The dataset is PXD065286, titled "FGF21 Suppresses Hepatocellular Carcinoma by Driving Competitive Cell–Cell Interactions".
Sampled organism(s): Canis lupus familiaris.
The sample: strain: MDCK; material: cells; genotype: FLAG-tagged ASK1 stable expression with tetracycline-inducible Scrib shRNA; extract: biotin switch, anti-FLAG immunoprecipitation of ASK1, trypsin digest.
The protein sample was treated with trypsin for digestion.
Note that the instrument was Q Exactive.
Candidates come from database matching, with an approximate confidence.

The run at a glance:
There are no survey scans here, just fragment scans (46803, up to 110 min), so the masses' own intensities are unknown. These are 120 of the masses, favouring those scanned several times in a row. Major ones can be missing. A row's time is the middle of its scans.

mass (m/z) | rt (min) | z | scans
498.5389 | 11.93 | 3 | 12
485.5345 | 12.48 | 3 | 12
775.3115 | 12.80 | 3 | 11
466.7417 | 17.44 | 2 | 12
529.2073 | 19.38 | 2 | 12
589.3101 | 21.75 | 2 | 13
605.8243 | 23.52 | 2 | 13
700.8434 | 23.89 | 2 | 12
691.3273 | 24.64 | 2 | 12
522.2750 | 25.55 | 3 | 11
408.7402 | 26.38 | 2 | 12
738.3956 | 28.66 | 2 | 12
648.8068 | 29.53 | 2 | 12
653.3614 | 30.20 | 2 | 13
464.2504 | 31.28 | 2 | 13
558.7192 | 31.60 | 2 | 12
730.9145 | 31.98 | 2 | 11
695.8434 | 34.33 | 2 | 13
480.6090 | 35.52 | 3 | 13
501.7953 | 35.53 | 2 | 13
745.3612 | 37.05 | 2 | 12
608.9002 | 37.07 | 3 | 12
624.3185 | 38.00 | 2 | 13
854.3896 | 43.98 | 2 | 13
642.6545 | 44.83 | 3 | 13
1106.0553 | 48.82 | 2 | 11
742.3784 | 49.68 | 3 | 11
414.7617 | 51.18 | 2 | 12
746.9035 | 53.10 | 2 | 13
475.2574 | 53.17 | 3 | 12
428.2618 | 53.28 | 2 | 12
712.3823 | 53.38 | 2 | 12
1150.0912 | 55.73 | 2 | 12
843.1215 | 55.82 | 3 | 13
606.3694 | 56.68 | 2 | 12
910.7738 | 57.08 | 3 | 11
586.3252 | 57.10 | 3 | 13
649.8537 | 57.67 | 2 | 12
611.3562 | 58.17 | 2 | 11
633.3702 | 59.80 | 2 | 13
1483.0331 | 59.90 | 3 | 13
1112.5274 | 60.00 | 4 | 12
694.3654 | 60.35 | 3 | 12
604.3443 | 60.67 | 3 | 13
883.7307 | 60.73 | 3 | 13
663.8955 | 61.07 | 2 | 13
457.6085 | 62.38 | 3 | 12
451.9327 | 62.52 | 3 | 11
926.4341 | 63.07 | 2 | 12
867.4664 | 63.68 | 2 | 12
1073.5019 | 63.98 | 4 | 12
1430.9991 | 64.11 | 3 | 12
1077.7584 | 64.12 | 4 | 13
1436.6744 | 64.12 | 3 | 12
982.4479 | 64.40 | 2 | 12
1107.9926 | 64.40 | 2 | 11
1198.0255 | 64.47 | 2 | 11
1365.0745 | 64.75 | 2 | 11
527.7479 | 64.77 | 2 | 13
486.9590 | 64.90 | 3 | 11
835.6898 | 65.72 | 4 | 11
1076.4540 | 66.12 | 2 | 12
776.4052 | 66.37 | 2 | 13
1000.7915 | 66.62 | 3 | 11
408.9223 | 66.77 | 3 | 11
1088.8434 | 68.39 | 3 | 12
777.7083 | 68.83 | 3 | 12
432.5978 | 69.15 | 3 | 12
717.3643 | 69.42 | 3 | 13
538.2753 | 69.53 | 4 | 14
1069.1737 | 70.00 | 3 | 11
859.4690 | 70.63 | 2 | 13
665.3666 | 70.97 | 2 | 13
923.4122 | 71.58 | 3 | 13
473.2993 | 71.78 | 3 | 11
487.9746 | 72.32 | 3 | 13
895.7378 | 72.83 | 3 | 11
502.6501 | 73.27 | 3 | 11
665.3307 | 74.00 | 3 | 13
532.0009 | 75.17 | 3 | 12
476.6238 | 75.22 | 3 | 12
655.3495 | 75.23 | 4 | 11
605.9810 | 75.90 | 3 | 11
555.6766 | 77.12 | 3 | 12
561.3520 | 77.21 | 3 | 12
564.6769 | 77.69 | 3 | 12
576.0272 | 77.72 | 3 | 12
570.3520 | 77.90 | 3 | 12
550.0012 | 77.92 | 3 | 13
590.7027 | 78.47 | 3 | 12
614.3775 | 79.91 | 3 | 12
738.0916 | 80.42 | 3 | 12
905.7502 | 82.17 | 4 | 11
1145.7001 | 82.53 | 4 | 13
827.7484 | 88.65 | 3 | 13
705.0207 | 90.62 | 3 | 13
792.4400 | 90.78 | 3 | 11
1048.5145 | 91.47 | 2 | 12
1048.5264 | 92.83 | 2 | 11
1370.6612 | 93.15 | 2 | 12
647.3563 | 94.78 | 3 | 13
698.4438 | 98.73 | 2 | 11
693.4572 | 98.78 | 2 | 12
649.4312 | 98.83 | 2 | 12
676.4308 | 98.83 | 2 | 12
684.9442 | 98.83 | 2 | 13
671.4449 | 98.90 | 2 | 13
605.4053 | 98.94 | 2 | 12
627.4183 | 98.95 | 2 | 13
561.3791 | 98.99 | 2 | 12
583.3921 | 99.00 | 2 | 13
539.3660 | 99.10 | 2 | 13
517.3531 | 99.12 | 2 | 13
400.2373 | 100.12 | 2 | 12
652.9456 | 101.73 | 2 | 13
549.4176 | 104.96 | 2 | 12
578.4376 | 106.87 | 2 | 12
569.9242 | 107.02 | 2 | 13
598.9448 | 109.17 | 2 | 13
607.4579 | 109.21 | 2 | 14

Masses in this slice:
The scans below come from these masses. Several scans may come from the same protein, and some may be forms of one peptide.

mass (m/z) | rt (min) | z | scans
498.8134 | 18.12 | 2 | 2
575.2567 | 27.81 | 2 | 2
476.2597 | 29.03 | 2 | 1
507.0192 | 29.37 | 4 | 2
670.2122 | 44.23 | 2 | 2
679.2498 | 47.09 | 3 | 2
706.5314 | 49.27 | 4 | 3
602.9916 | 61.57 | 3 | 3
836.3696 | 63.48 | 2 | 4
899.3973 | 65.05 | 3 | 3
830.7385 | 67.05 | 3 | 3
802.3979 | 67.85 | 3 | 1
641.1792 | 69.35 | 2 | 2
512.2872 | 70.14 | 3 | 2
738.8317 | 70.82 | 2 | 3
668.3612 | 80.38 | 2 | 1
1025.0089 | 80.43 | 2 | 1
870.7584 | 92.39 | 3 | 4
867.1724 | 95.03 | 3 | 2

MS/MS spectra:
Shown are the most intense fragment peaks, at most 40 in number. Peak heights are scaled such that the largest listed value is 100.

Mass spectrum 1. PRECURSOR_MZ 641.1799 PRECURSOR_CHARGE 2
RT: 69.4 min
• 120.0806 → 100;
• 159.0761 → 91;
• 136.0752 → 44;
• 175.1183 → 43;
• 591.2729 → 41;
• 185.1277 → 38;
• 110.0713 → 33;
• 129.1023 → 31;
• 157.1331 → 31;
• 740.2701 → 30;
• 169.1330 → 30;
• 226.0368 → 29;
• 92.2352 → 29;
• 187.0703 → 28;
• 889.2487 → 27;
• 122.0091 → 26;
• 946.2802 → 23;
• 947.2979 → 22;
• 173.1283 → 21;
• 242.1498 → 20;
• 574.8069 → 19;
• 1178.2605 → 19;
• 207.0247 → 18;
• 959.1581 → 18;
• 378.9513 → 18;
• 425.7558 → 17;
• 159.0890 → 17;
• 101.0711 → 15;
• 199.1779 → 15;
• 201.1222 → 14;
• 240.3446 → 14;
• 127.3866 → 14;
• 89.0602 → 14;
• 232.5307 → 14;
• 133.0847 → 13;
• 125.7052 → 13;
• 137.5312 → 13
Assigned peaks: 175.1183 is y1, 591.2729 is y5, 740.2701 is y6, 946.2802 is y8, 187.0703 is b2, 159.0761 is a2
Candidate: DAC[+45.9877]GC[+45.9877]C[+45.9877]PVC[+45.9877]AR (90%)

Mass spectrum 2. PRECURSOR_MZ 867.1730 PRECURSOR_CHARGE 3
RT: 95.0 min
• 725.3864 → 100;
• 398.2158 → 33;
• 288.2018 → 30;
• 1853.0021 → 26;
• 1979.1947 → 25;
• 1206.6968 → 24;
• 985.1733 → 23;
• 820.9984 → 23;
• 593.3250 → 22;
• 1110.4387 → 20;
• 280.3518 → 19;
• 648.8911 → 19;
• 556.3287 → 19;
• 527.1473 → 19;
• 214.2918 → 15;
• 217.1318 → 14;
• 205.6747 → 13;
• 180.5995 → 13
Assigned peaks: 288.2018 is y2, 725.3864 is y6, 398.2158 is b3, 1206.6968 is b11
Candidate: LHFIPALIGPFLEVTLIPQPDLR (60%)

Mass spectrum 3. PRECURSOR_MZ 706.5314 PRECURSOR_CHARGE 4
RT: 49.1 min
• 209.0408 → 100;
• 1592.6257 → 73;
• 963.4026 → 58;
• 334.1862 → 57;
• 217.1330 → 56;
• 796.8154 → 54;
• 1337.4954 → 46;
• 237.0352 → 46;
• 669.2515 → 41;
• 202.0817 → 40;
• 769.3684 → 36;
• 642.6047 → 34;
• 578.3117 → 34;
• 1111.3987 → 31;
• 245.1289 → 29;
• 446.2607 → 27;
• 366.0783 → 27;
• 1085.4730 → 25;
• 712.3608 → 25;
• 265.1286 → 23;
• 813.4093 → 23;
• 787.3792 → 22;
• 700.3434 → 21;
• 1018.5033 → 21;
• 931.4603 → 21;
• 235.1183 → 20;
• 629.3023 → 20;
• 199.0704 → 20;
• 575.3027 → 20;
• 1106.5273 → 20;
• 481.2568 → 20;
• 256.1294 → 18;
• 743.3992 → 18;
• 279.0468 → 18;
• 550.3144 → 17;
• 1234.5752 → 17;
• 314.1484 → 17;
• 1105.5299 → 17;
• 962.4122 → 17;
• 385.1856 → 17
Assigned peaks: 446.2607 is y4, 575.3027 is y5, 712.3608 is y6, 813.4093 is y7, 962.4122 is y8, 1111.3987 is y9, 1337.4954 is y11, 669.2515 is y11^2, 1592.6257 is y14, 796.8154 is y14^2, 963.4026 is y17^2, 642.6047 is y17^3, 1085.4730 is y19^2, 237.0352 is b2, 366.0783 is b3, 209.0408 is a2, 202.0817 is internal SN, 217.1330 is internal PF-CO, 235.1183 is internal HP, 245.1289 is internal PF, 256.1294 is internal PGT, 279.0468 is internal C[+45.9877]E, 334.1862 is internal PVH, 481.2568 is internal FPVH, 578.3117 is internal PFPVH
Candidate: SC[+45.9877]ESNSPFPVHPGTPEC[+45.9877]C[+45.9877]THEGLEK (90%)

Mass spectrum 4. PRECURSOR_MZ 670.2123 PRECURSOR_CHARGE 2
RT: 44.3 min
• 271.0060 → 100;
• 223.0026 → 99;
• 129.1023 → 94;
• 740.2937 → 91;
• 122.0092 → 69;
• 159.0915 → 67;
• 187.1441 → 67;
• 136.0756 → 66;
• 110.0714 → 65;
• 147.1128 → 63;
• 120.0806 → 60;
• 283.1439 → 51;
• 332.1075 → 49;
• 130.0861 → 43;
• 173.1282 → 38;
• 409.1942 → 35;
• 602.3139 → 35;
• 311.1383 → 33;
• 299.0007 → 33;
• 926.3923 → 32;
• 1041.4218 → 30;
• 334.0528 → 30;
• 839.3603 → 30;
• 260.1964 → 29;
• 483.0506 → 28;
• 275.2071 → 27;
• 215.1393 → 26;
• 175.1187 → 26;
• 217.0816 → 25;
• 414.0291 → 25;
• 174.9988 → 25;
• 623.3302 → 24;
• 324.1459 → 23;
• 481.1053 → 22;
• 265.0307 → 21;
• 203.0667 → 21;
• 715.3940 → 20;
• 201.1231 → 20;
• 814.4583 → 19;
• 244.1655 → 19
Assigned peaks: 147.1128 is y1, 260.1964 is y2, 409.1942 is y3, 740.2937 is y6, 839.3603 is y7, 926.3923 is y8, 1041.4218 is y9, 299.0007 is b2, 414.0291 is b3, 129.1023 is y1-H2O, 130.0861 is y1-NH3, 483.0506 is b4-H2O, 122.0092 is a1, 271.0060 is a2, 332.1075 is internal SED, 481.1053 is internal SEDC[+45.9877]
Candidate: C[+45.9877]C[+45.9877]DSVSEDC[+45.9877]IK (90%)

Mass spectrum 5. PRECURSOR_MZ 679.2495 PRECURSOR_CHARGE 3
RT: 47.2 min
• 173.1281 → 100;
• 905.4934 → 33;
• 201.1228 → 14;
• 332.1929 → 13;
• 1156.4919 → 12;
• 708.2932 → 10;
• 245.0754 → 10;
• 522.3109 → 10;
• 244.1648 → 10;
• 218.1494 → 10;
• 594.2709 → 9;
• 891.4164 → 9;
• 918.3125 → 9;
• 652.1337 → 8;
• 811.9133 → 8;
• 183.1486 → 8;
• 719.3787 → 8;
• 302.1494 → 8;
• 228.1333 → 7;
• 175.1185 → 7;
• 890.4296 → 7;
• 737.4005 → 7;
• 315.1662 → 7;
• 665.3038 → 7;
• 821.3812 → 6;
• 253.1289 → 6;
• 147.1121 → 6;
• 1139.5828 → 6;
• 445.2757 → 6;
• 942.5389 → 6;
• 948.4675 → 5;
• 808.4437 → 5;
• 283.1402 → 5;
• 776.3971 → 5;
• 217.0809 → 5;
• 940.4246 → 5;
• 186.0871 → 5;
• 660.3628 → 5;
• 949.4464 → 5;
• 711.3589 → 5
Assigned peaks: 147.1121 is y1, 218.1494 is y2, 332.1929 is y3, 445.2757 is y4, 594.2709 is y5, 665.3038 is y6, 940.4246 is y9, 1156.4919 is y11, 918.3125 is y16^2, 201.1228 is b2, 315.1662 is y3-NH3, 173.1281 is a2, 186.0871 is internal NA, 217.0809 is internal SE, 228.1333 is internal LN, 245.0754 is internal DE
Candidate: SLDEC[+45.9877]C[+45.9877]HSESSTAC[+45.9877]LNAK (90%)

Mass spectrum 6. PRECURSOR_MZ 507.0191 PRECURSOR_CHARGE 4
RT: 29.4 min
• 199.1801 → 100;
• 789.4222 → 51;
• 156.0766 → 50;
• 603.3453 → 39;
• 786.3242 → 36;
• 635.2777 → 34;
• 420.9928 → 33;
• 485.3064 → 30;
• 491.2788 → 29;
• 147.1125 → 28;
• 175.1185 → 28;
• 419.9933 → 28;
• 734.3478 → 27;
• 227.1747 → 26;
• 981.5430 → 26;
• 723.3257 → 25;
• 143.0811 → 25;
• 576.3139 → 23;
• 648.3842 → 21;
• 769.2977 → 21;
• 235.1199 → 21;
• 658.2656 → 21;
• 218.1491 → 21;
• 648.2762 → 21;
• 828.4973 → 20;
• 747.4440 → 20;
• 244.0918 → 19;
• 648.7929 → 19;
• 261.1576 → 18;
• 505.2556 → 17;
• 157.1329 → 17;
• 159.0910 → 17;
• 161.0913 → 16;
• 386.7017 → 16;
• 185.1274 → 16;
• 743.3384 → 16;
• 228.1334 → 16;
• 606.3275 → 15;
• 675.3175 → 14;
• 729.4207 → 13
Assigned peaks: no ion series assigned
Candidate: no confident match

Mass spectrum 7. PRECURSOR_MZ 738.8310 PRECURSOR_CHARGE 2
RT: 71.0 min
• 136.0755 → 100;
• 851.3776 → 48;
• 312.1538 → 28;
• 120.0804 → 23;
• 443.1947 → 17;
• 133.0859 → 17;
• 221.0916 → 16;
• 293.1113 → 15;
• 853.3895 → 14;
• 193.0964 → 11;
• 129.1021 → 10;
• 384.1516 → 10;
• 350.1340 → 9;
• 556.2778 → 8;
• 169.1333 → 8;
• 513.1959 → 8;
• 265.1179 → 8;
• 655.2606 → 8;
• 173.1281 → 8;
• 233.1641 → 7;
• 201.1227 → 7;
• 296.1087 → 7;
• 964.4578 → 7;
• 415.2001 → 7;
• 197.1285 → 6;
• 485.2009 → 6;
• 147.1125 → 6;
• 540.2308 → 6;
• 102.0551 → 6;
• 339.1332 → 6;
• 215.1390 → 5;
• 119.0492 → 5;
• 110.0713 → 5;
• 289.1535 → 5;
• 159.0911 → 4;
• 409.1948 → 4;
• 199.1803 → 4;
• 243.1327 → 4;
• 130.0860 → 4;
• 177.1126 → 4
Assigned peaks: 147.1125 is y1, 296.1087 is y2, 409.1948 is y3, 540.2308 is y4, 655.2606 is y5, 851.3776 is y7, 964.4578 is y8, 221.0916 is b2, 384.1516 is b3, 513.1959 is b4, 129.1021 is y1-H2O, 130.0860 is y1-NH3, 193.0964 is a2, 485.2009 is a4, 169.1333 is internal PV-CO, 197.1285 is internal PV, 215.1390 is internal EI-CO, 243.1327 is internal EI, 265.1179 is internal YE-CO, 293.1113 is internal YE, 312.1538 is internal PVD, 350.1340 is internal GYE, 443.1947 is internal PVDM, 556.2778 is internal PVDML, 102.0551 is immonium E, 136.0755 is immonium Y
Candidate: YGYEIPVDMLC[+45.9877]K (90%)

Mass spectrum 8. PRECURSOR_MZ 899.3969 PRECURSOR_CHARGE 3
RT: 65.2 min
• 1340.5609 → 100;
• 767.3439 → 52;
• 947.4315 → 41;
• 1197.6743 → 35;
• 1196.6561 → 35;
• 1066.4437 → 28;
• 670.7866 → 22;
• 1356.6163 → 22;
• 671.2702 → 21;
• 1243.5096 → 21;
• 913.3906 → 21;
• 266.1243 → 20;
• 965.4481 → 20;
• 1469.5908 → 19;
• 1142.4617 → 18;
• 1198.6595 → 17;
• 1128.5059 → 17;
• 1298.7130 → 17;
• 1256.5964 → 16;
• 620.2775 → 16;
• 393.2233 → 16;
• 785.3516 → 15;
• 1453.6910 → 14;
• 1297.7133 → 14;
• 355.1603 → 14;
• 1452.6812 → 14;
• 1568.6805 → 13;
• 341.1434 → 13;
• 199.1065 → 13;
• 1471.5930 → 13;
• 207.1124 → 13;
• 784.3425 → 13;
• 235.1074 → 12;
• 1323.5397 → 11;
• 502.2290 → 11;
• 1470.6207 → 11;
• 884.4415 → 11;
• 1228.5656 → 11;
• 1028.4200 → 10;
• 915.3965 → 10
Assigned peaks: 393.2233 is y3, 671.2702 is y5, 784.3425 is y6, 913.3906 is y7, 1028.4200 is y8, 1142.4617 is y9, 1243.5096 is y10, 1340.5609 is y11, 670.7866 is y11^2, 1469.5908 is y12, 1568.6805 is y13, 266.1243 is b2, 620.2775 is b5, 767.3439 is b6, 965.4481 is b8, 1128.5059 is b9, 1356.6163 is b11, 1453.6910 is b12, 1323.5397 is y11-NH3, 947.4315 is b8-H2O, 199.1065 is internal PT, 355.1603 is internal PQE, 502.2290 is internal PQEF
Candidate: HQPQEFPTYVEPTNDEIC[+45.9877]EAFR (90%)

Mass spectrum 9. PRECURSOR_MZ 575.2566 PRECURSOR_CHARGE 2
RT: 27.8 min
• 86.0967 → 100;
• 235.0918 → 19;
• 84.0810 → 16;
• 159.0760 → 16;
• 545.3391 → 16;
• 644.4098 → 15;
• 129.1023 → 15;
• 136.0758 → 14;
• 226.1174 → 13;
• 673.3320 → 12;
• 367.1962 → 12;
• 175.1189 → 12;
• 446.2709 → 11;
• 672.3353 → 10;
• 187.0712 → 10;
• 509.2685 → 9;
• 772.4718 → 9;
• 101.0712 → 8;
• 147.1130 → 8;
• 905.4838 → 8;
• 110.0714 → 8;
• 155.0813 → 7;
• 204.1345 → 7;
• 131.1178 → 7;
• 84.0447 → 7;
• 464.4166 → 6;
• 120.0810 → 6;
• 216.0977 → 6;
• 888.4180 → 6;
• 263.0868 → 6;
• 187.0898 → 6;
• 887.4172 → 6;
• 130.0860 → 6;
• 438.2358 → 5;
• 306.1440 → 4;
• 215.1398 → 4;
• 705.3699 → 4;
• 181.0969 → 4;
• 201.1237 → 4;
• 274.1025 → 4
Assigned peaks: 147.1130 is y1, 204.1345 is y2, 367.1962 is y3, 438.2358 is y4, 509.2685 is y5, 672.3353 is y6, 887.4172 is y8, 263.0868 is b2, 129.1023 is y1-H2O, 130.0860 is y1-NH3, 235.0918 is a2, 216.0977 is internal SQ, 306.1440 is internal YAA, 84.0447 is immonium Q-NH3, 84.0810 is immonium K-NH3, 86.0967 is immonium L/I, 101.0712 is immonium Q, 136.0758 is immonium Y, 888.4180 is y8 13C
Candidate: IC[+45.9877]SQYAAYGK (90%)

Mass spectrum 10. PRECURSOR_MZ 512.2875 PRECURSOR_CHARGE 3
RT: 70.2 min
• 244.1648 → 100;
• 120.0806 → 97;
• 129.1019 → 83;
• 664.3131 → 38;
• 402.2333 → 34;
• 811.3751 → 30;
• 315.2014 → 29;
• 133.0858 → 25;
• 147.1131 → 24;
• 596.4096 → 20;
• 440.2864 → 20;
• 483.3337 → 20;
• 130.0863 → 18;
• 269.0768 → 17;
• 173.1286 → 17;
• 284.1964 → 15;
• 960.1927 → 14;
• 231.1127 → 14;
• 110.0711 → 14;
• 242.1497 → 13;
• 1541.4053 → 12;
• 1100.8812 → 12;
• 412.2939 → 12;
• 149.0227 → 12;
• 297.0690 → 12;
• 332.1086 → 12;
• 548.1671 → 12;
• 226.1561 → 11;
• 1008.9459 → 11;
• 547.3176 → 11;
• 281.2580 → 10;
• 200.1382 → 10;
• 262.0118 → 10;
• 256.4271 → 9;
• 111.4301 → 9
Assigned peaks: 147.1131 is y1, 244.1648 is y2, 315.2014 is y3, 402.2333 is y4, 664.3131 is y6, 811.3751 is y7, 200.1382 is b2, 483.3337 is b5, 596.4096 is b6, 129.1019 is y1-H2O, 130.0863 is y1-NH3, 226.1561 is y2-H2O, 242.1497 is internal IQ, 269.0768 is internal FC[+45.9877]-CO, 284.1964 is internal IGL, 297.0690 is internal FC[+45.9877], 120.0806 is immonium F
Candidate: AKIGLIQFC[+45.9877]LSAPK (90%)

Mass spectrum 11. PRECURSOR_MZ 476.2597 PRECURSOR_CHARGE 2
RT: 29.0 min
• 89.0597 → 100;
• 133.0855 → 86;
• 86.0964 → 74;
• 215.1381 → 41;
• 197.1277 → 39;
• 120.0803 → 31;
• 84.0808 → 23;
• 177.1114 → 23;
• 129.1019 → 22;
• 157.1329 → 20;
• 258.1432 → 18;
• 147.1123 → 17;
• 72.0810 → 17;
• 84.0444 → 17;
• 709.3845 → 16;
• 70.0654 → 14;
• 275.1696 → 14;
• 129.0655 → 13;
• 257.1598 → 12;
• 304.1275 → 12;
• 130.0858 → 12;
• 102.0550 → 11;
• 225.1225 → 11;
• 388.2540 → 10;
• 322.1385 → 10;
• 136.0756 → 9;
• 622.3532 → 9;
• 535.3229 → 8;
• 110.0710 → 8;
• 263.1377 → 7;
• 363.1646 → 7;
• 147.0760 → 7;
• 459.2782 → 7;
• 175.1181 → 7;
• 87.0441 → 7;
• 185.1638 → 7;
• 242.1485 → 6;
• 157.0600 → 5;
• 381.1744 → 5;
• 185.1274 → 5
Assigned peaks: 147.1123 is y1, 275.1696 is y2, 388.2540 is y3, 535.3229 is y4, 622.3532 is y5, 709.3845 is y6, 129.1019 is y1-H2O, 130.0858 is y1-NH3, 257.1598 is y2-H2O, 258.1432 is y2-NH3, 225.1225 is b2-H2O, 102.0550 is a1, 215.1381 is a2, 304.1275 is internal SSF-H2O, 322.1385 is internal SSF, 84.0444 is immonium E-H2O, 84.0808 is immonium K-NH3, 86.0964 is immonium L/I, 120.0803 is immonium F
Candidate: ELSSFIQK (99%)

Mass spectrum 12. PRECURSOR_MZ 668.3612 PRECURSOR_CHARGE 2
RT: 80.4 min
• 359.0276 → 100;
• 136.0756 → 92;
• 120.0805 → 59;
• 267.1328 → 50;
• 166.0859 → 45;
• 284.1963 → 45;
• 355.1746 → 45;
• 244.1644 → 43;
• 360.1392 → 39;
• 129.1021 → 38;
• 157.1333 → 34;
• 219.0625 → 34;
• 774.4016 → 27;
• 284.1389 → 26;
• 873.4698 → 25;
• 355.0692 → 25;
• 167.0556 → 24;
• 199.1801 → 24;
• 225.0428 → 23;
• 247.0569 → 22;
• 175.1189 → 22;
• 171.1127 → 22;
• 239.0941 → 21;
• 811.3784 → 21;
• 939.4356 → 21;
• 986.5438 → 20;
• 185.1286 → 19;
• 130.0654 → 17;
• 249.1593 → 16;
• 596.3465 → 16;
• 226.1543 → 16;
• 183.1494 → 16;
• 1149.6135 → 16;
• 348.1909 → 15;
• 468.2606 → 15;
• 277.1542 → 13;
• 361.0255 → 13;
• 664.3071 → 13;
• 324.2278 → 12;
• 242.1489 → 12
Compared with scan 10, this peptide measures about 199.13 Da lighter. The peaks in common include scan 10's y2, y6 and y7. Moved by the same mass: scan 10's b5 to 284.1963 (b3 here).
Assigned peaks: 244.1644 is y2, 664.3071 is y6, 811.3784 is y7, 939.4356 is y8, 171.1127 is b2, 284.1963 is b3, 129.1021 is y1-H2O, 226.1543 is y2-H2O, 120.0805 is immonium F
Candidate: IGLIQFC[+45.9877]LSAPK (90%)

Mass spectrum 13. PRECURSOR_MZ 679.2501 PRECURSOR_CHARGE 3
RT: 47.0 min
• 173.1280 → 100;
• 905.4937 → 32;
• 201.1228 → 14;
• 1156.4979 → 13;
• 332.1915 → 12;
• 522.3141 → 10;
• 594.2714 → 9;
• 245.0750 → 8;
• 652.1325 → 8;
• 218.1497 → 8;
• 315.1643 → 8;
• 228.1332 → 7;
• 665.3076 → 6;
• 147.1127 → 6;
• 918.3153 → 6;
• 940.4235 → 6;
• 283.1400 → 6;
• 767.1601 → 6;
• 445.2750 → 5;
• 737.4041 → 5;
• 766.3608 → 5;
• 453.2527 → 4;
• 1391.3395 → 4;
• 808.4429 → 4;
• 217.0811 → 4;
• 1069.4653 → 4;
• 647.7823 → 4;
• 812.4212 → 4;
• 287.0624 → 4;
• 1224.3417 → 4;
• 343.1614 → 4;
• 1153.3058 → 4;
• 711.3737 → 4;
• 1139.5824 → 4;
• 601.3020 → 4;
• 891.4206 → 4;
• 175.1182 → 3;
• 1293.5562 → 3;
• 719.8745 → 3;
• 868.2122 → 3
The same precursor as scan 5 and at about the same time. Shared peaks include scan 5's y2, y3, y4, y5, y6, y9, y11 and y16^2.
Assigned peaks: 147.1127 is y1, 218.1497 is y2, 332.1915 is y3, 445.2750 is y4, 594.2714 is y5, 665.3076 is y6, 766.3608 is y7, 940.4235 is y9, 1069.4653 is y10, 1156.4979 is y11, 1293.5562 is y12, 918.3153 is y16^2, 201.1228 is b2, 315.1643 is y3-NH3, 173.1280 is a2, 217.0811 is internal SE, 228.1332 is internal LN, 245.0750 is internal DE, 287.0624 is internal C[+45.9877]H
Candidate: SLDEC[+45.9877]C[+45.9877]HSESSTAC[+45.9877]LNAK (90%)

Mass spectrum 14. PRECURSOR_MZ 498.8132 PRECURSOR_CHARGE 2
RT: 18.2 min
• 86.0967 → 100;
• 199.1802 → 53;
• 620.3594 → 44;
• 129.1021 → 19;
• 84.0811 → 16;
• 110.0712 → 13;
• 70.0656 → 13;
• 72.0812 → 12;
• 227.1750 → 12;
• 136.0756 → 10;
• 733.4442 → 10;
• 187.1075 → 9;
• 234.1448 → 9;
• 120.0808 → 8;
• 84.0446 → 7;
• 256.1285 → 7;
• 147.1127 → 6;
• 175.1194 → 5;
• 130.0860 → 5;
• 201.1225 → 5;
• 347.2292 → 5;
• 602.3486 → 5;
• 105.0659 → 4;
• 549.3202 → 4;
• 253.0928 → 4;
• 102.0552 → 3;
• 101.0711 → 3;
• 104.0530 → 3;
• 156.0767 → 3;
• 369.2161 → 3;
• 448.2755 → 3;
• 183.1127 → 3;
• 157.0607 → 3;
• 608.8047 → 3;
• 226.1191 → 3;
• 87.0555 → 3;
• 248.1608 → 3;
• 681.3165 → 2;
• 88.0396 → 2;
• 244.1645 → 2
Assigned peaks: no ion series assigned
Candidate: none found

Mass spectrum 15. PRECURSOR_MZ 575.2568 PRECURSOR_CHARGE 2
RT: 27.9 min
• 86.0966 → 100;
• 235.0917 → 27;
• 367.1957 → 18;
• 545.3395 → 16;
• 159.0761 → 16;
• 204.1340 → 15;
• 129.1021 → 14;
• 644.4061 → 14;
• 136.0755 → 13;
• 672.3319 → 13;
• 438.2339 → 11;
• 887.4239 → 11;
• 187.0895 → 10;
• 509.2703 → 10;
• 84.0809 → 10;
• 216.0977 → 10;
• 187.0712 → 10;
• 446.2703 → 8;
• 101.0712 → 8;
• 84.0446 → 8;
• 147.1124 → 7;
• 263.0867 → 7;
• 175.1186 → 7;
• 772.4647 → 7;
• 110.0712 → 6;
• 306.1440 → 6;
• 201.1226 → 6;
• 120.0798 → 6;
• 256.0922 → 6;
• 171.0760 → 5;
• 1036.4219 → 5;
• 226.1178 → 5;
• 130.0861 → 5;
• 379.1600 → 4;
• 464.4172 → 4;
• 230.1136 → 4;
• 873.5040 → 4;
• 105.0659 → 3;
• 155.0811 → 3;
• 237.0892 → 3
Same precursor as scan 9 and at about the same time. Recurring here: that scan's b2, y1, y2, y3, y4, y5, y6 and y8.
Assigned peaks: 147.1124 is y1, 204.1340 is y2, 367.1957 is y3, 438.2339 is y4, 509.2703 is y5, 672.3319 is y6, 887.4239 is y8, 1036.4219 is y9, 263.0867 is b2, 129.1021 is y1-H2O, 130.0861 is y1-NH3, 235.0917 is a2, 216.0977 is internal SQ, 306.1440 is internal YAA, 379.1600 is internal SQY, 84.0446 is immonium Q-NH3, 84.0809 is immonium K-NH3, 86.0966 is immonium L/I, 101.0712 is immonium Q, 136.0755 is immonium Y
Candidate: IC[+45.9877]SQYAAYGK (90%)

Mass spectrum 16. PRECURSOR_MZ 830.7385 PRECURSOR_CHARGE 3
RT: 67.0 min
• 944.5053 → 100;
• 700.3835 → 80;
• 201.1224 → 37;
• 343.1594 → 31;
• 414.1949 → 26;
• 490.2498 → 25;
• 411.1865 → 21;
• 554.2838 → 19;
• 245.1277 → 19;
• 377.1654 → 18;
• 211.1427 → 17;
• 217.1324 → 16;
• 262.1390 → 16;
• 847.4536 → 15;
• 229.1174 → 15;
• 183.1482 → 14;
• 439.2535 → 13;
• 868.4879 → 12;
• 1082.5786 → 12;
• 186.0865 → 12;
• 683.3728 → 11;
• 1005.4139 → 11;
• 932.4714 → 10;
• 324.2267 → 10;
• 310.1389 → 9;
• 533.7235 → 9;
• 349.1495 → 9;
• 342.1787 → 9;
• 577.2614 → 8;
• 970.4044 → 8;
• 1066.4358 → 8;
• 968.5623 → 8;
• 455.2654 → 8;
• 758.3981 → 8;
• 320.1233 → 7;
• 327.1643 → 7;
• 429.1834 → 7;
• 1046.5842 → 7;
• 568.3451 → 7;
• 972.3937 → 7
Assigned peaks: 262.1390 is y2, 377.1654 is y3, 490.2498 is y4, 700.3835 is y6, 847.4536 is y7, 944.5053 is y8, 229.1174 is b2, 343.1594 is b3, 414.1949 is b4, 577.2614 is b5, 1005.4139 is b9, 342.1787 is y6-NH3^2, 201.1224 is a2, 183.1482 is internal LP-CO, 186.0865 is internal NA, 211.1427 is internal LP, 217.1324 is internal PF-CO, 245.1277 is internal PF, 324.2267 is internal PII, 349.1495 is internal NAY, 439.2535 is internal PIID, 455.2654 is internal LPFP, 554.2838 is internal PIIDD, 568.3451 is internal PFPII, 683.3728 is internal PFPIID
Candidate: DINAYNGQEPTETLPFPIIDDK (99%)

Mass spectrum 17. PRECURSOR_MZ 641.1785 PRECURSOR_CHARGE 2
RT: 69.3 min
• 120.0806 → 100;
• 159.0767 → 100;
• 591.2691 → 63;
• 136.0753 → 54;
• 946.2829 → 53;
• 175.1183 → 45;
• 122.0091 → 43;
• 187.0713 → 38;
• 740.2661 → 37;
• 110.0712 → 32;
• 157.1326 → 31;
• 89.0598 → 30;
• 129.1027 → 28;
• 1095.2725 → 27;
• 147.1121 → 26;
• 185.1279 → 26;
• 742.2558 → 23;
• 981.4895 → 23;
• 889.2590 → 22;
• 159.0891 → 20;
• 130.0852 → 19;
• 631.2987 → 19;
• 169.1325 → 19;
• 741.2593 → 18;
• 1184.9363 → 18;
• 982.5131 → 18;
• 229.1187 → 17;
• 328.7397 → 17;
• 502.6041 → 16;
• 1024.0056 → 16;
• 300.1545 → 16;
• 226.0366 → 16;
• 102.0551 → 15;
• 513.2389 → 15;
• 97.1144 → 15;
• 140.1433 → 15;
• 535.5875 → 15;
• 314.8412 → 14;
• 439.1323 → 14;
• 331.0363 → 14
The same precursor as scan 1 and at about the same time. Recurring here: scan 1's b2, y1, y5, y6 and y8.
Assigned peaks: 175.1183 is y1, 591.2691 is y5, 740.2661 is y6, 889.2590 is y7, 946.2829 is y8, 1095.2725 is y9, 187.0713 is b2, 159.0767 is a2
Candidate: DAC[+45.9877]GC[+45.9877]C[+45.9877]PVC[+45.9877]AR (90%)

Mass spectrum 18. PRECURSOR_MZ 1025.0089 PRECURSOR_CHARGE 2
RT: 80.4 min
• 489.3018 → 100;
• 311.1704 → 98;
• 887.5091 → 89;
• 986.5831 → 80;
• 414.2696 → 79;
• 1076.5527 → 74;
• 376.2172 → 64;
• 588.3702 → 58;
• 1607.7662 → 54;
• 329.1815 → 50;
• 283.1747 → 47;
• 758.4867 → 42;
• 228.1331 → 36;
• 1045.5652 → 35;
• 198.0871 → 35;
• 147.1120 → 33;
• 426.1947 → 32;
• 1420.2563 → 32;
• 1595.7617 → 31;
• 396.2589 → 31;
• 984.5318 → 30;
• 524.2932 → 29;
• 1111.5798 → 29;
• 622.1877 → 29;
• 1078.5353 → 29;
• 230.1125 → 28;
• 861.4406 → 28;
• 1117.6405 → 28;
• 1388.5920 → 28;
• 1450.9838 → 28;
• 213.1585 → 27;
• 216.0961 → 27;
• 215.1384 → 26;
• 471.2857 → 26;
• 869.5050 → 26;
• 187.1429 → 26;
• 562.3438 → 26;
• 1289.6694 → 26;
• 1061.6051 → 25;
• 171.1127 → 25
Assigned peaks: 147.1120 is y1, 376.2172 is y3, 489.3018 is y4, 588.3702 is y5, 887.5091 is y8, 986.5831 is y9, 1607.7662 is y14, 171.1127 is b2, 228.1331 is b3, 329.1815 is b4, 471.2857 is y4-H2O, 869.5050 is y8-H2O, 311.1704 is b4-H2O, 187.1429 is internal TI-CO, 198.0871 is internal GGT-H2O, 213.1585 is internal LV, 215.1384 is internal TI, 216.0961 is internal GGT, 230.1125 is internal TQ
Candidate: LGGTIDDC[+45.9877]ELVEGLVLTQK (90%)

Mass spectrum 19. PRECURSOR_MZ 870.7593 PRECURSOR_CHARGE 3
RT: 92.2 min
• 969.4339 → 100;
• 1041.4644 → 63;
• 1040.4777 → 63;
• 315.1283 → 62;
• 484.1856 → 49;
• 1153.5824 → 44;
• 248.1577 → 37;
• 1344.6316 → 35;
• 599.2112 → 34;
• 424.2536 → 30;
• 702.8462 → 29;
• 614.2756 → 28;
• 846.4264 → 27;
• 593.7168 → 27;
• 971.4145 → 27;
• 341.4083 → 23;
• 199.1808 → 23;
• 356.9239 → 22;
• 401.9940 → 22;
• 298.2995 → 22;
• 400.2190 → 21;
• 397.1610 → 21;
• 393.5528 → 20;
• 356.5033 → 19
Assigned peaks: 248.1577 is y2, 397.1610 is y3, 484.1856 is y4, 599.2112 is y5, 969.4339 is y9, 1040.4777 is y10, 315.1283 is b3, 1344.6316 is b14, 1041.4644 is b11-H2O
Candidate: AQDIEAGDGTTSVVIIAGSLLDSC[+45.9877]TK (90%)

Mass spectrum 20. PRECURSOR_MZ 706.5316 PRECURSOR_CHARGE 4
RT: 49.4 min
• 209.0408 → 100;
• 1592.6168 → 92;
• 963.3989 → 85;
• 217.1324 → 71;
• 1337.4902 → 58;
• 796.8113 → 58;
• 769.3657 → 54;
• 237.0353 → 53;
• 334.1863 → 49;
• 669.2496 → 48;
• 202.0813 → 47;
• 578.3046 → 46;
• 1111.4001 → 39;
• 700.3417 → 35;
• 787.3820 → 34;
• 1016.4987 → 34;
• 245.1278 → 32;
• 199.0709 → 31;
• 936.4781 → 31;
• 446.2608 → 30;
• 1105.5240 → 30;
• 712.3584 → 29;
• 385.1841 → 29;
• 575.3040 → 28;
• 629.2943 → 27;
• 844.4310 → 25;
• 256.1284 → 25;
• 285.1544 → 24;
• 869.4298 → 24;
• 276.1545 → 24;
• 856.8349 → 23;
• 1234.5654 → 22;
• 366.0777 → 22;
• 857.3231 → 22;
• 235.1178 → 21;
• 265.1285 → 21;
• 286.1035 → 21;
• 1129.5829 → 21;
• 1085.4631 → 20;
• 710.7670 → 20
Same precursor as scan 3 and at about the same time. Shared peaks include scan 3's y6, y9, y11, y11^2, y14, y14^2, y17^2 and y19^2.
Assigned peaks: 276.1545 is y2, 446.2608 is y4, 575.3040 is y5, 712.3584 is y6, 1111.4001 is y9, 1337.4902 is y11, 669.2496 is y11^2, 1592.6168 is y14, 796.8113 is y14^2, 963.3989 is y17^2, 1085.4631 is y19^2, 237.0353 is b2, 366.0777 is b3, 710.7670 is y12-H2O^2, 856.8349 is y15-NH3^2, 209.0408 is a2, 202.0813 is internal SN, 217.1324 is internal PF-CO, 235.1178 is internal HP, 245.1278 is internal PF, 256.1284 is internal PGT, 334.1863 is internal PVH, 578.3046 is internal PFPVH
Candidate: SC[+45.9877]ESNSPFPVHPGTPEC[+45.9877]C[+45.9877]THEGLEK (90%)

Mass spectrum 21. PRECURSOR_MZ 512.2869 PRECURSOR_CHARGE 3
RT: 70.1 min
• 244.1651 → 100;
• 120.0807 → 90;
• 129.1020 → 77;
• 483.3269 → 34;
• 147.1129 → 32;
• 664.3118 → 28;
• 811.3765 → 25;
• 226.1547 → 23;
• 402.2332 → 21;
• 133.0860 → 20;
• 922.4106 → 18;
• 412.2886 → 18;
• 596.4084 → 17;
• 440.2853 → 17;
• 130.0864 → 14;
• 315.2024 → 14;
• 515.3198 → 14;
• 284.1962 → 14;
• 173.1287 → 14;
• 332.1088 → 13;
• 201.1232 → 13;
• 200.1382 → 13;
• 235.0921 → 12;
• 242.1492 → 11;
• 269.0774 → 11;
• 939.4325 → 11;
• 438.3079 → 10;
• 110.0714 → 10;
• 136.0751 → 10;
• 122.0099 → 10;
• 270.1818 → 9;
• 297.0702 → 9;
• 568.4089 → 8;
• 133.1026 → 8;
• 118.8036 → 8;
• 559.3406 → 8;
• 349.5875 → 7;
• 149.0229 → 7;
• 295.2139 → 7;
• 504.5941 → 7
The same precursor as scan 10 and at about the same time. Shared peaks include that scan's b5, b6, y1, y2, y3, y4, y6 and y7.
Assigned peaks: 147.1129 is y1, 244.1651 is y2, 315.2024 is y3, 402.2332 is y4, 515.3198 is y5, 664.3118 is y6, 811.3765 is y7, 939.4325 is y8, 200.1382 is b2, 483.3269 is b5, 596.4084 is b6, 129.1020 is y1-H2O, 130.0864 is y1-NH3, 226.1547 is y2-H2O, 922.4106 is y8-NH3, 295.2139 is b3-H2O, 173.1287 is internal LS-CO, 201.1232 is internal LS, 242.1492 is internal IQ, 269.0774 is internal FC[+45.9877]-CO, 284.1962 is internal IGL, 297.0702 is internal FC[+45.9877], 412.2886 is internal KIGL, 120.0807 is immonium F
Candidate: AKIGLIQFC[+45.9877]LSAPK (90%)

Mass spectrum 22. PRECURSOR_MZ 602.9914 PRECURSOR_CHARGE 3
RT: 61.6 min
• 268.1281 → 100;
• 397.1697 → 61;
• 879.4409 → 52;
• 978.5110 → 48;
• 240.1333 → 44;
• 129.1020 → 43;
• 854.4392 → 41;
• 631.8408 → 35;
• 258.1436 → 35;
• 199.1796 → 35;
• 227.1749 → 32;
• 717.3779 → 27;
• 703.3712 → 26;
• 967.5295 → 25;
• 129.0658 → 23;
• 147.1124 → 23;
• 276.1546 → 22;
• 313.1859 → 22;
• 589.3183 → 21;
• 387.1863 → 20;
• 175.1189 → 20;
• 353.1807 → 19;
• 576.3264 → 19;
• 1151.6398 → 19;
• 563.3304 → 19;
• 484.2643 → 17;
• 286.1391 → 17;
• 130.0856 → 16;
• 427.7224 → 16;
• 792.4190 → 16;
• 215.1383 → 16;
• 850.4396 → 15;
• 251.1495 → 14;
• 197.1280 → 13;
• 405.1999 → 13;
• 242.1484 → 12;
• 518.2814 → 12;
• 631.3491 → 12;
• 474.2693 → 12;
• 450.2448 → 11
Assigned peaks: 147.1124 is y1, 854.4392 is y7, 427.7224 is y7^2, 967.5295 is y8, 484.2643 is y8^2, 129.1020 is y1-H2O, 130.0856 is y1-NH3
Candidate: VVVENGELIM[+15.9949]GILC[+45.9877]KK (60%)

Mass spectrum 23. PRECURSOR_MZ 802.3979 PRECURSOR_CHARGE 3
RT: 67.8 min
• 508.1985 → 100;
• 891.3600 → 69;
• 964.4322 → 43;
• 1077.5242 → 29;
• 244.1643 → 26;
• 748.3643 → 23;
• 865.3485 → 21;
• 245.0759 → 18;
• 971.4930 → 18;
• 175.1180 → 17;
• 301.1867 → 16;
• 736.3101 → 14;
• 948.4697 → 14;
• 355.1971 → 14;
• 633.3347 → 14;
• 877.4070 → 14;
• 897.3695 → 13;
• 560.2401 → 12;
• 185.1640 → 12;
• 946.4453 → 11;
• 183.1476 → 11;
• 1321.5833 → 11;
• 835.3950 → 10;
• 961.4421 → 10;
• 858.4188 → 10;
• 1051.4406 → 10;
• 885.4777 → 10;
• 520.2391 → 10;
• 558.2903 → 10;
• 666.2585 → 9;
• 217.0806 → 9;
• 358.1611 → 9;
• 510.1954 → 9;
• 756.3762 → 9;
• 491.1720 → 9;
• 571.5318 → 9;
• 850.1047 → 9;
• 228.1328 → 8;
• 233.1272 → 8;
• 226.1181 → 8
Assigned peaks: 244.1643 is y2, 633.3347 is y5, 748.3643 is y6, 877.4070 is y7, 964.4322 is y8, 1077.5242 is y9, 1321.5833 is y11, 858.4188 is b8, 971.4930 is b9, 355.1971 is y3-NH3, 946.4453 is y8-H2O, 756.3762 is b14-NH3^2, 358.1611 is internal IDE
Candidate: SKPLSESELIDELSEDFNQPK (90%)

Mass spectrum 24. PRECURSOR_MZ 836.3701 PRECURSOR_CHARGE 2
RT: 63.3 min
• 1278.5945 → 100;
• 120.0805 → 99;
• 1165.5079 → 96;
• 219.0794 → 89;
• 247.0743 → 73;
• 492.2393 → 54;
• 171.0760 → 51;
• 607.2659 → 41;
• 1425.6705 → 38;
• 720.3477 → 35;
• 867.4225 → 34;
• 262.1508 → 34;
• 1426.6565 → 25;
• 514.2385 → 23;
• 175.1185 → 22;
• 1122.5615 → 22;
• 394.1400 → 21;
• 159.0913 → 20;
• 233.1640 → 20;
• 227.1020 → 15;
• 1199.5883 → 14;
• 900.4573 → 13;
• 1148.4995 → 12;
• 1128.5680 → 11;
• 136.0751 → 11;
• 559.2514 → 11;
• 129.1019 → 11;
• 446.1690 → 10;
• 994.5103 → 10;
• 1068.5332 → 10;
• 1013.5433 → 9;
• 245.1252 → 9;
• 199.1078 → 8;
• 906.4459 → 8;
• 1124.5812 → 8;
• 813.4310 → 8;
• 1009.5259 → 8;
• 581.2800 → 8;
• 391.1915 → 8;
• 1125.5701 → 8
Assigned peaks: no ion series assigned
Candidate: unassigned
Some peaks fit a peptide that may have been co-isolated: AVTLHDQGTAQWADLSSQFYLR (3+, m/z 836.42): 175.1185 is y1, 813.4310 is y6, 900.4573 is y7, 1013.5433 is y8, 1122.5615 is b11, 1128.5680 is y9

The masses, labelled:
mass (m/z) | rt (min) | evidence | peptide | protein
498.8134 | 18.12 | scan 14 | unknown | -
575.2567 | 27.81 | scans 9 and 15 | IC[+45.9877]SQYAAYGK | GC of Bos taurus, a contaminant
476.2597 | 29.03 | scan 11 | ELSSFIQK | GC of Bos taurus, a contaminant
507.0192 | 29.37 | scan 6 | unknown | -
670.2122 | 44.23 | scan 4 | C[+45.9877]C[+45.9877]DSVSEDC[+45.9877]IK | GC of Bos taurus, a contaminant
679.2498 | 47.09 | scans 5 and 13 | SLDEC[+45.9877]C[+45.9877]HSESSTAC[+45.9877]LNAK | GC of Bos taurus, a contaminant
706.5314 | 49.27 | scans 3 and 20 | SC[+45.9877]ESNSPFPVHPGTPEC[+45.9877]C[+45.9877]THEGLEK | GC of Bos taurus, a contaminant
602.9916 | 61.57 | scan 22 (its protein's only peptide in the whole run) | VVVENGELIM[+15.9949]GILC[+45.9877]KK (uncertain) | POLR2A, if the peptide is right (rests on one peptide)
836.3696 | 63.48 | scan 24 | unknown | -
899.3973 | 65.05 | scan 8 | HQPQEFPTYVEPTNDEIC[+45.9877]EAFR | GC of Bos taurus, a contaminant
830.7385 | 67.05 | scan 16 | DINAYNGQEPTETLPFPIIDDK | PRDX6
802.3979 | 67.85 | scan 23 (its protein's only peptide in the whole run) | SKPLSESELIDELSEDFNQPK | CAST (rests on one peptide)
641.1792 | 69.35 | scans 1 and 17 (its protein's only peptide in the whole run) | DAC[+45.9877]GC[+45.9877]C[+45.9877]PVC[+45.9877]AR | IGFBP7 (rests on one peptide)
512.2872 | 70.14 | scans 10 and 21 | AKIGLIQFC[+45.9877]LSAPK | CCT4
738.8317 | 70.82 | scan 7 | YGYEIPVDMLC[+45.9877]K | PSMA6
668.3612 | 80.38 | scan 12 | IGLIQFC[+45.9877]LSAPK | CCT4
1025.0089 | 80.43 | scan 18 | LGGTIDDC[+45.9877]ELVEGLVLTQK | CCT4
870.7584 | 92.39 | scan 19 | AQDIEAGDGTTSVVIIAGSLLDSC[+45.9877]TK | CCT4
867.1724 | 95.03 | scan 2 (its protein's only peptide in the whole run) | LHFIPALIGPFLEVTLIPQPDLR (uncertain) | DOCK4, if the peptide is right (rests on one peptide)

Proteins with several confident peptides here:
- Scans 3, 4, 5, 8, 9, 11, 13, 15 and 20: 6 peptides of Vitamin D-binding protein (GC, Q3MHN5, Bos taurus), a common contaminant. These scans cover residues 95-119, 128-149, 219-228, 265-275, 370-387 and 394-401 of its 474 residues.
- Scans 10, 12, 18, 19 and 21: 4 peptides of T-complex protein 1 subunit delta (CCT4, A0A8C0NST9). These scans cover residues 97-122, 214-232 and 244-257 of its 539 residues.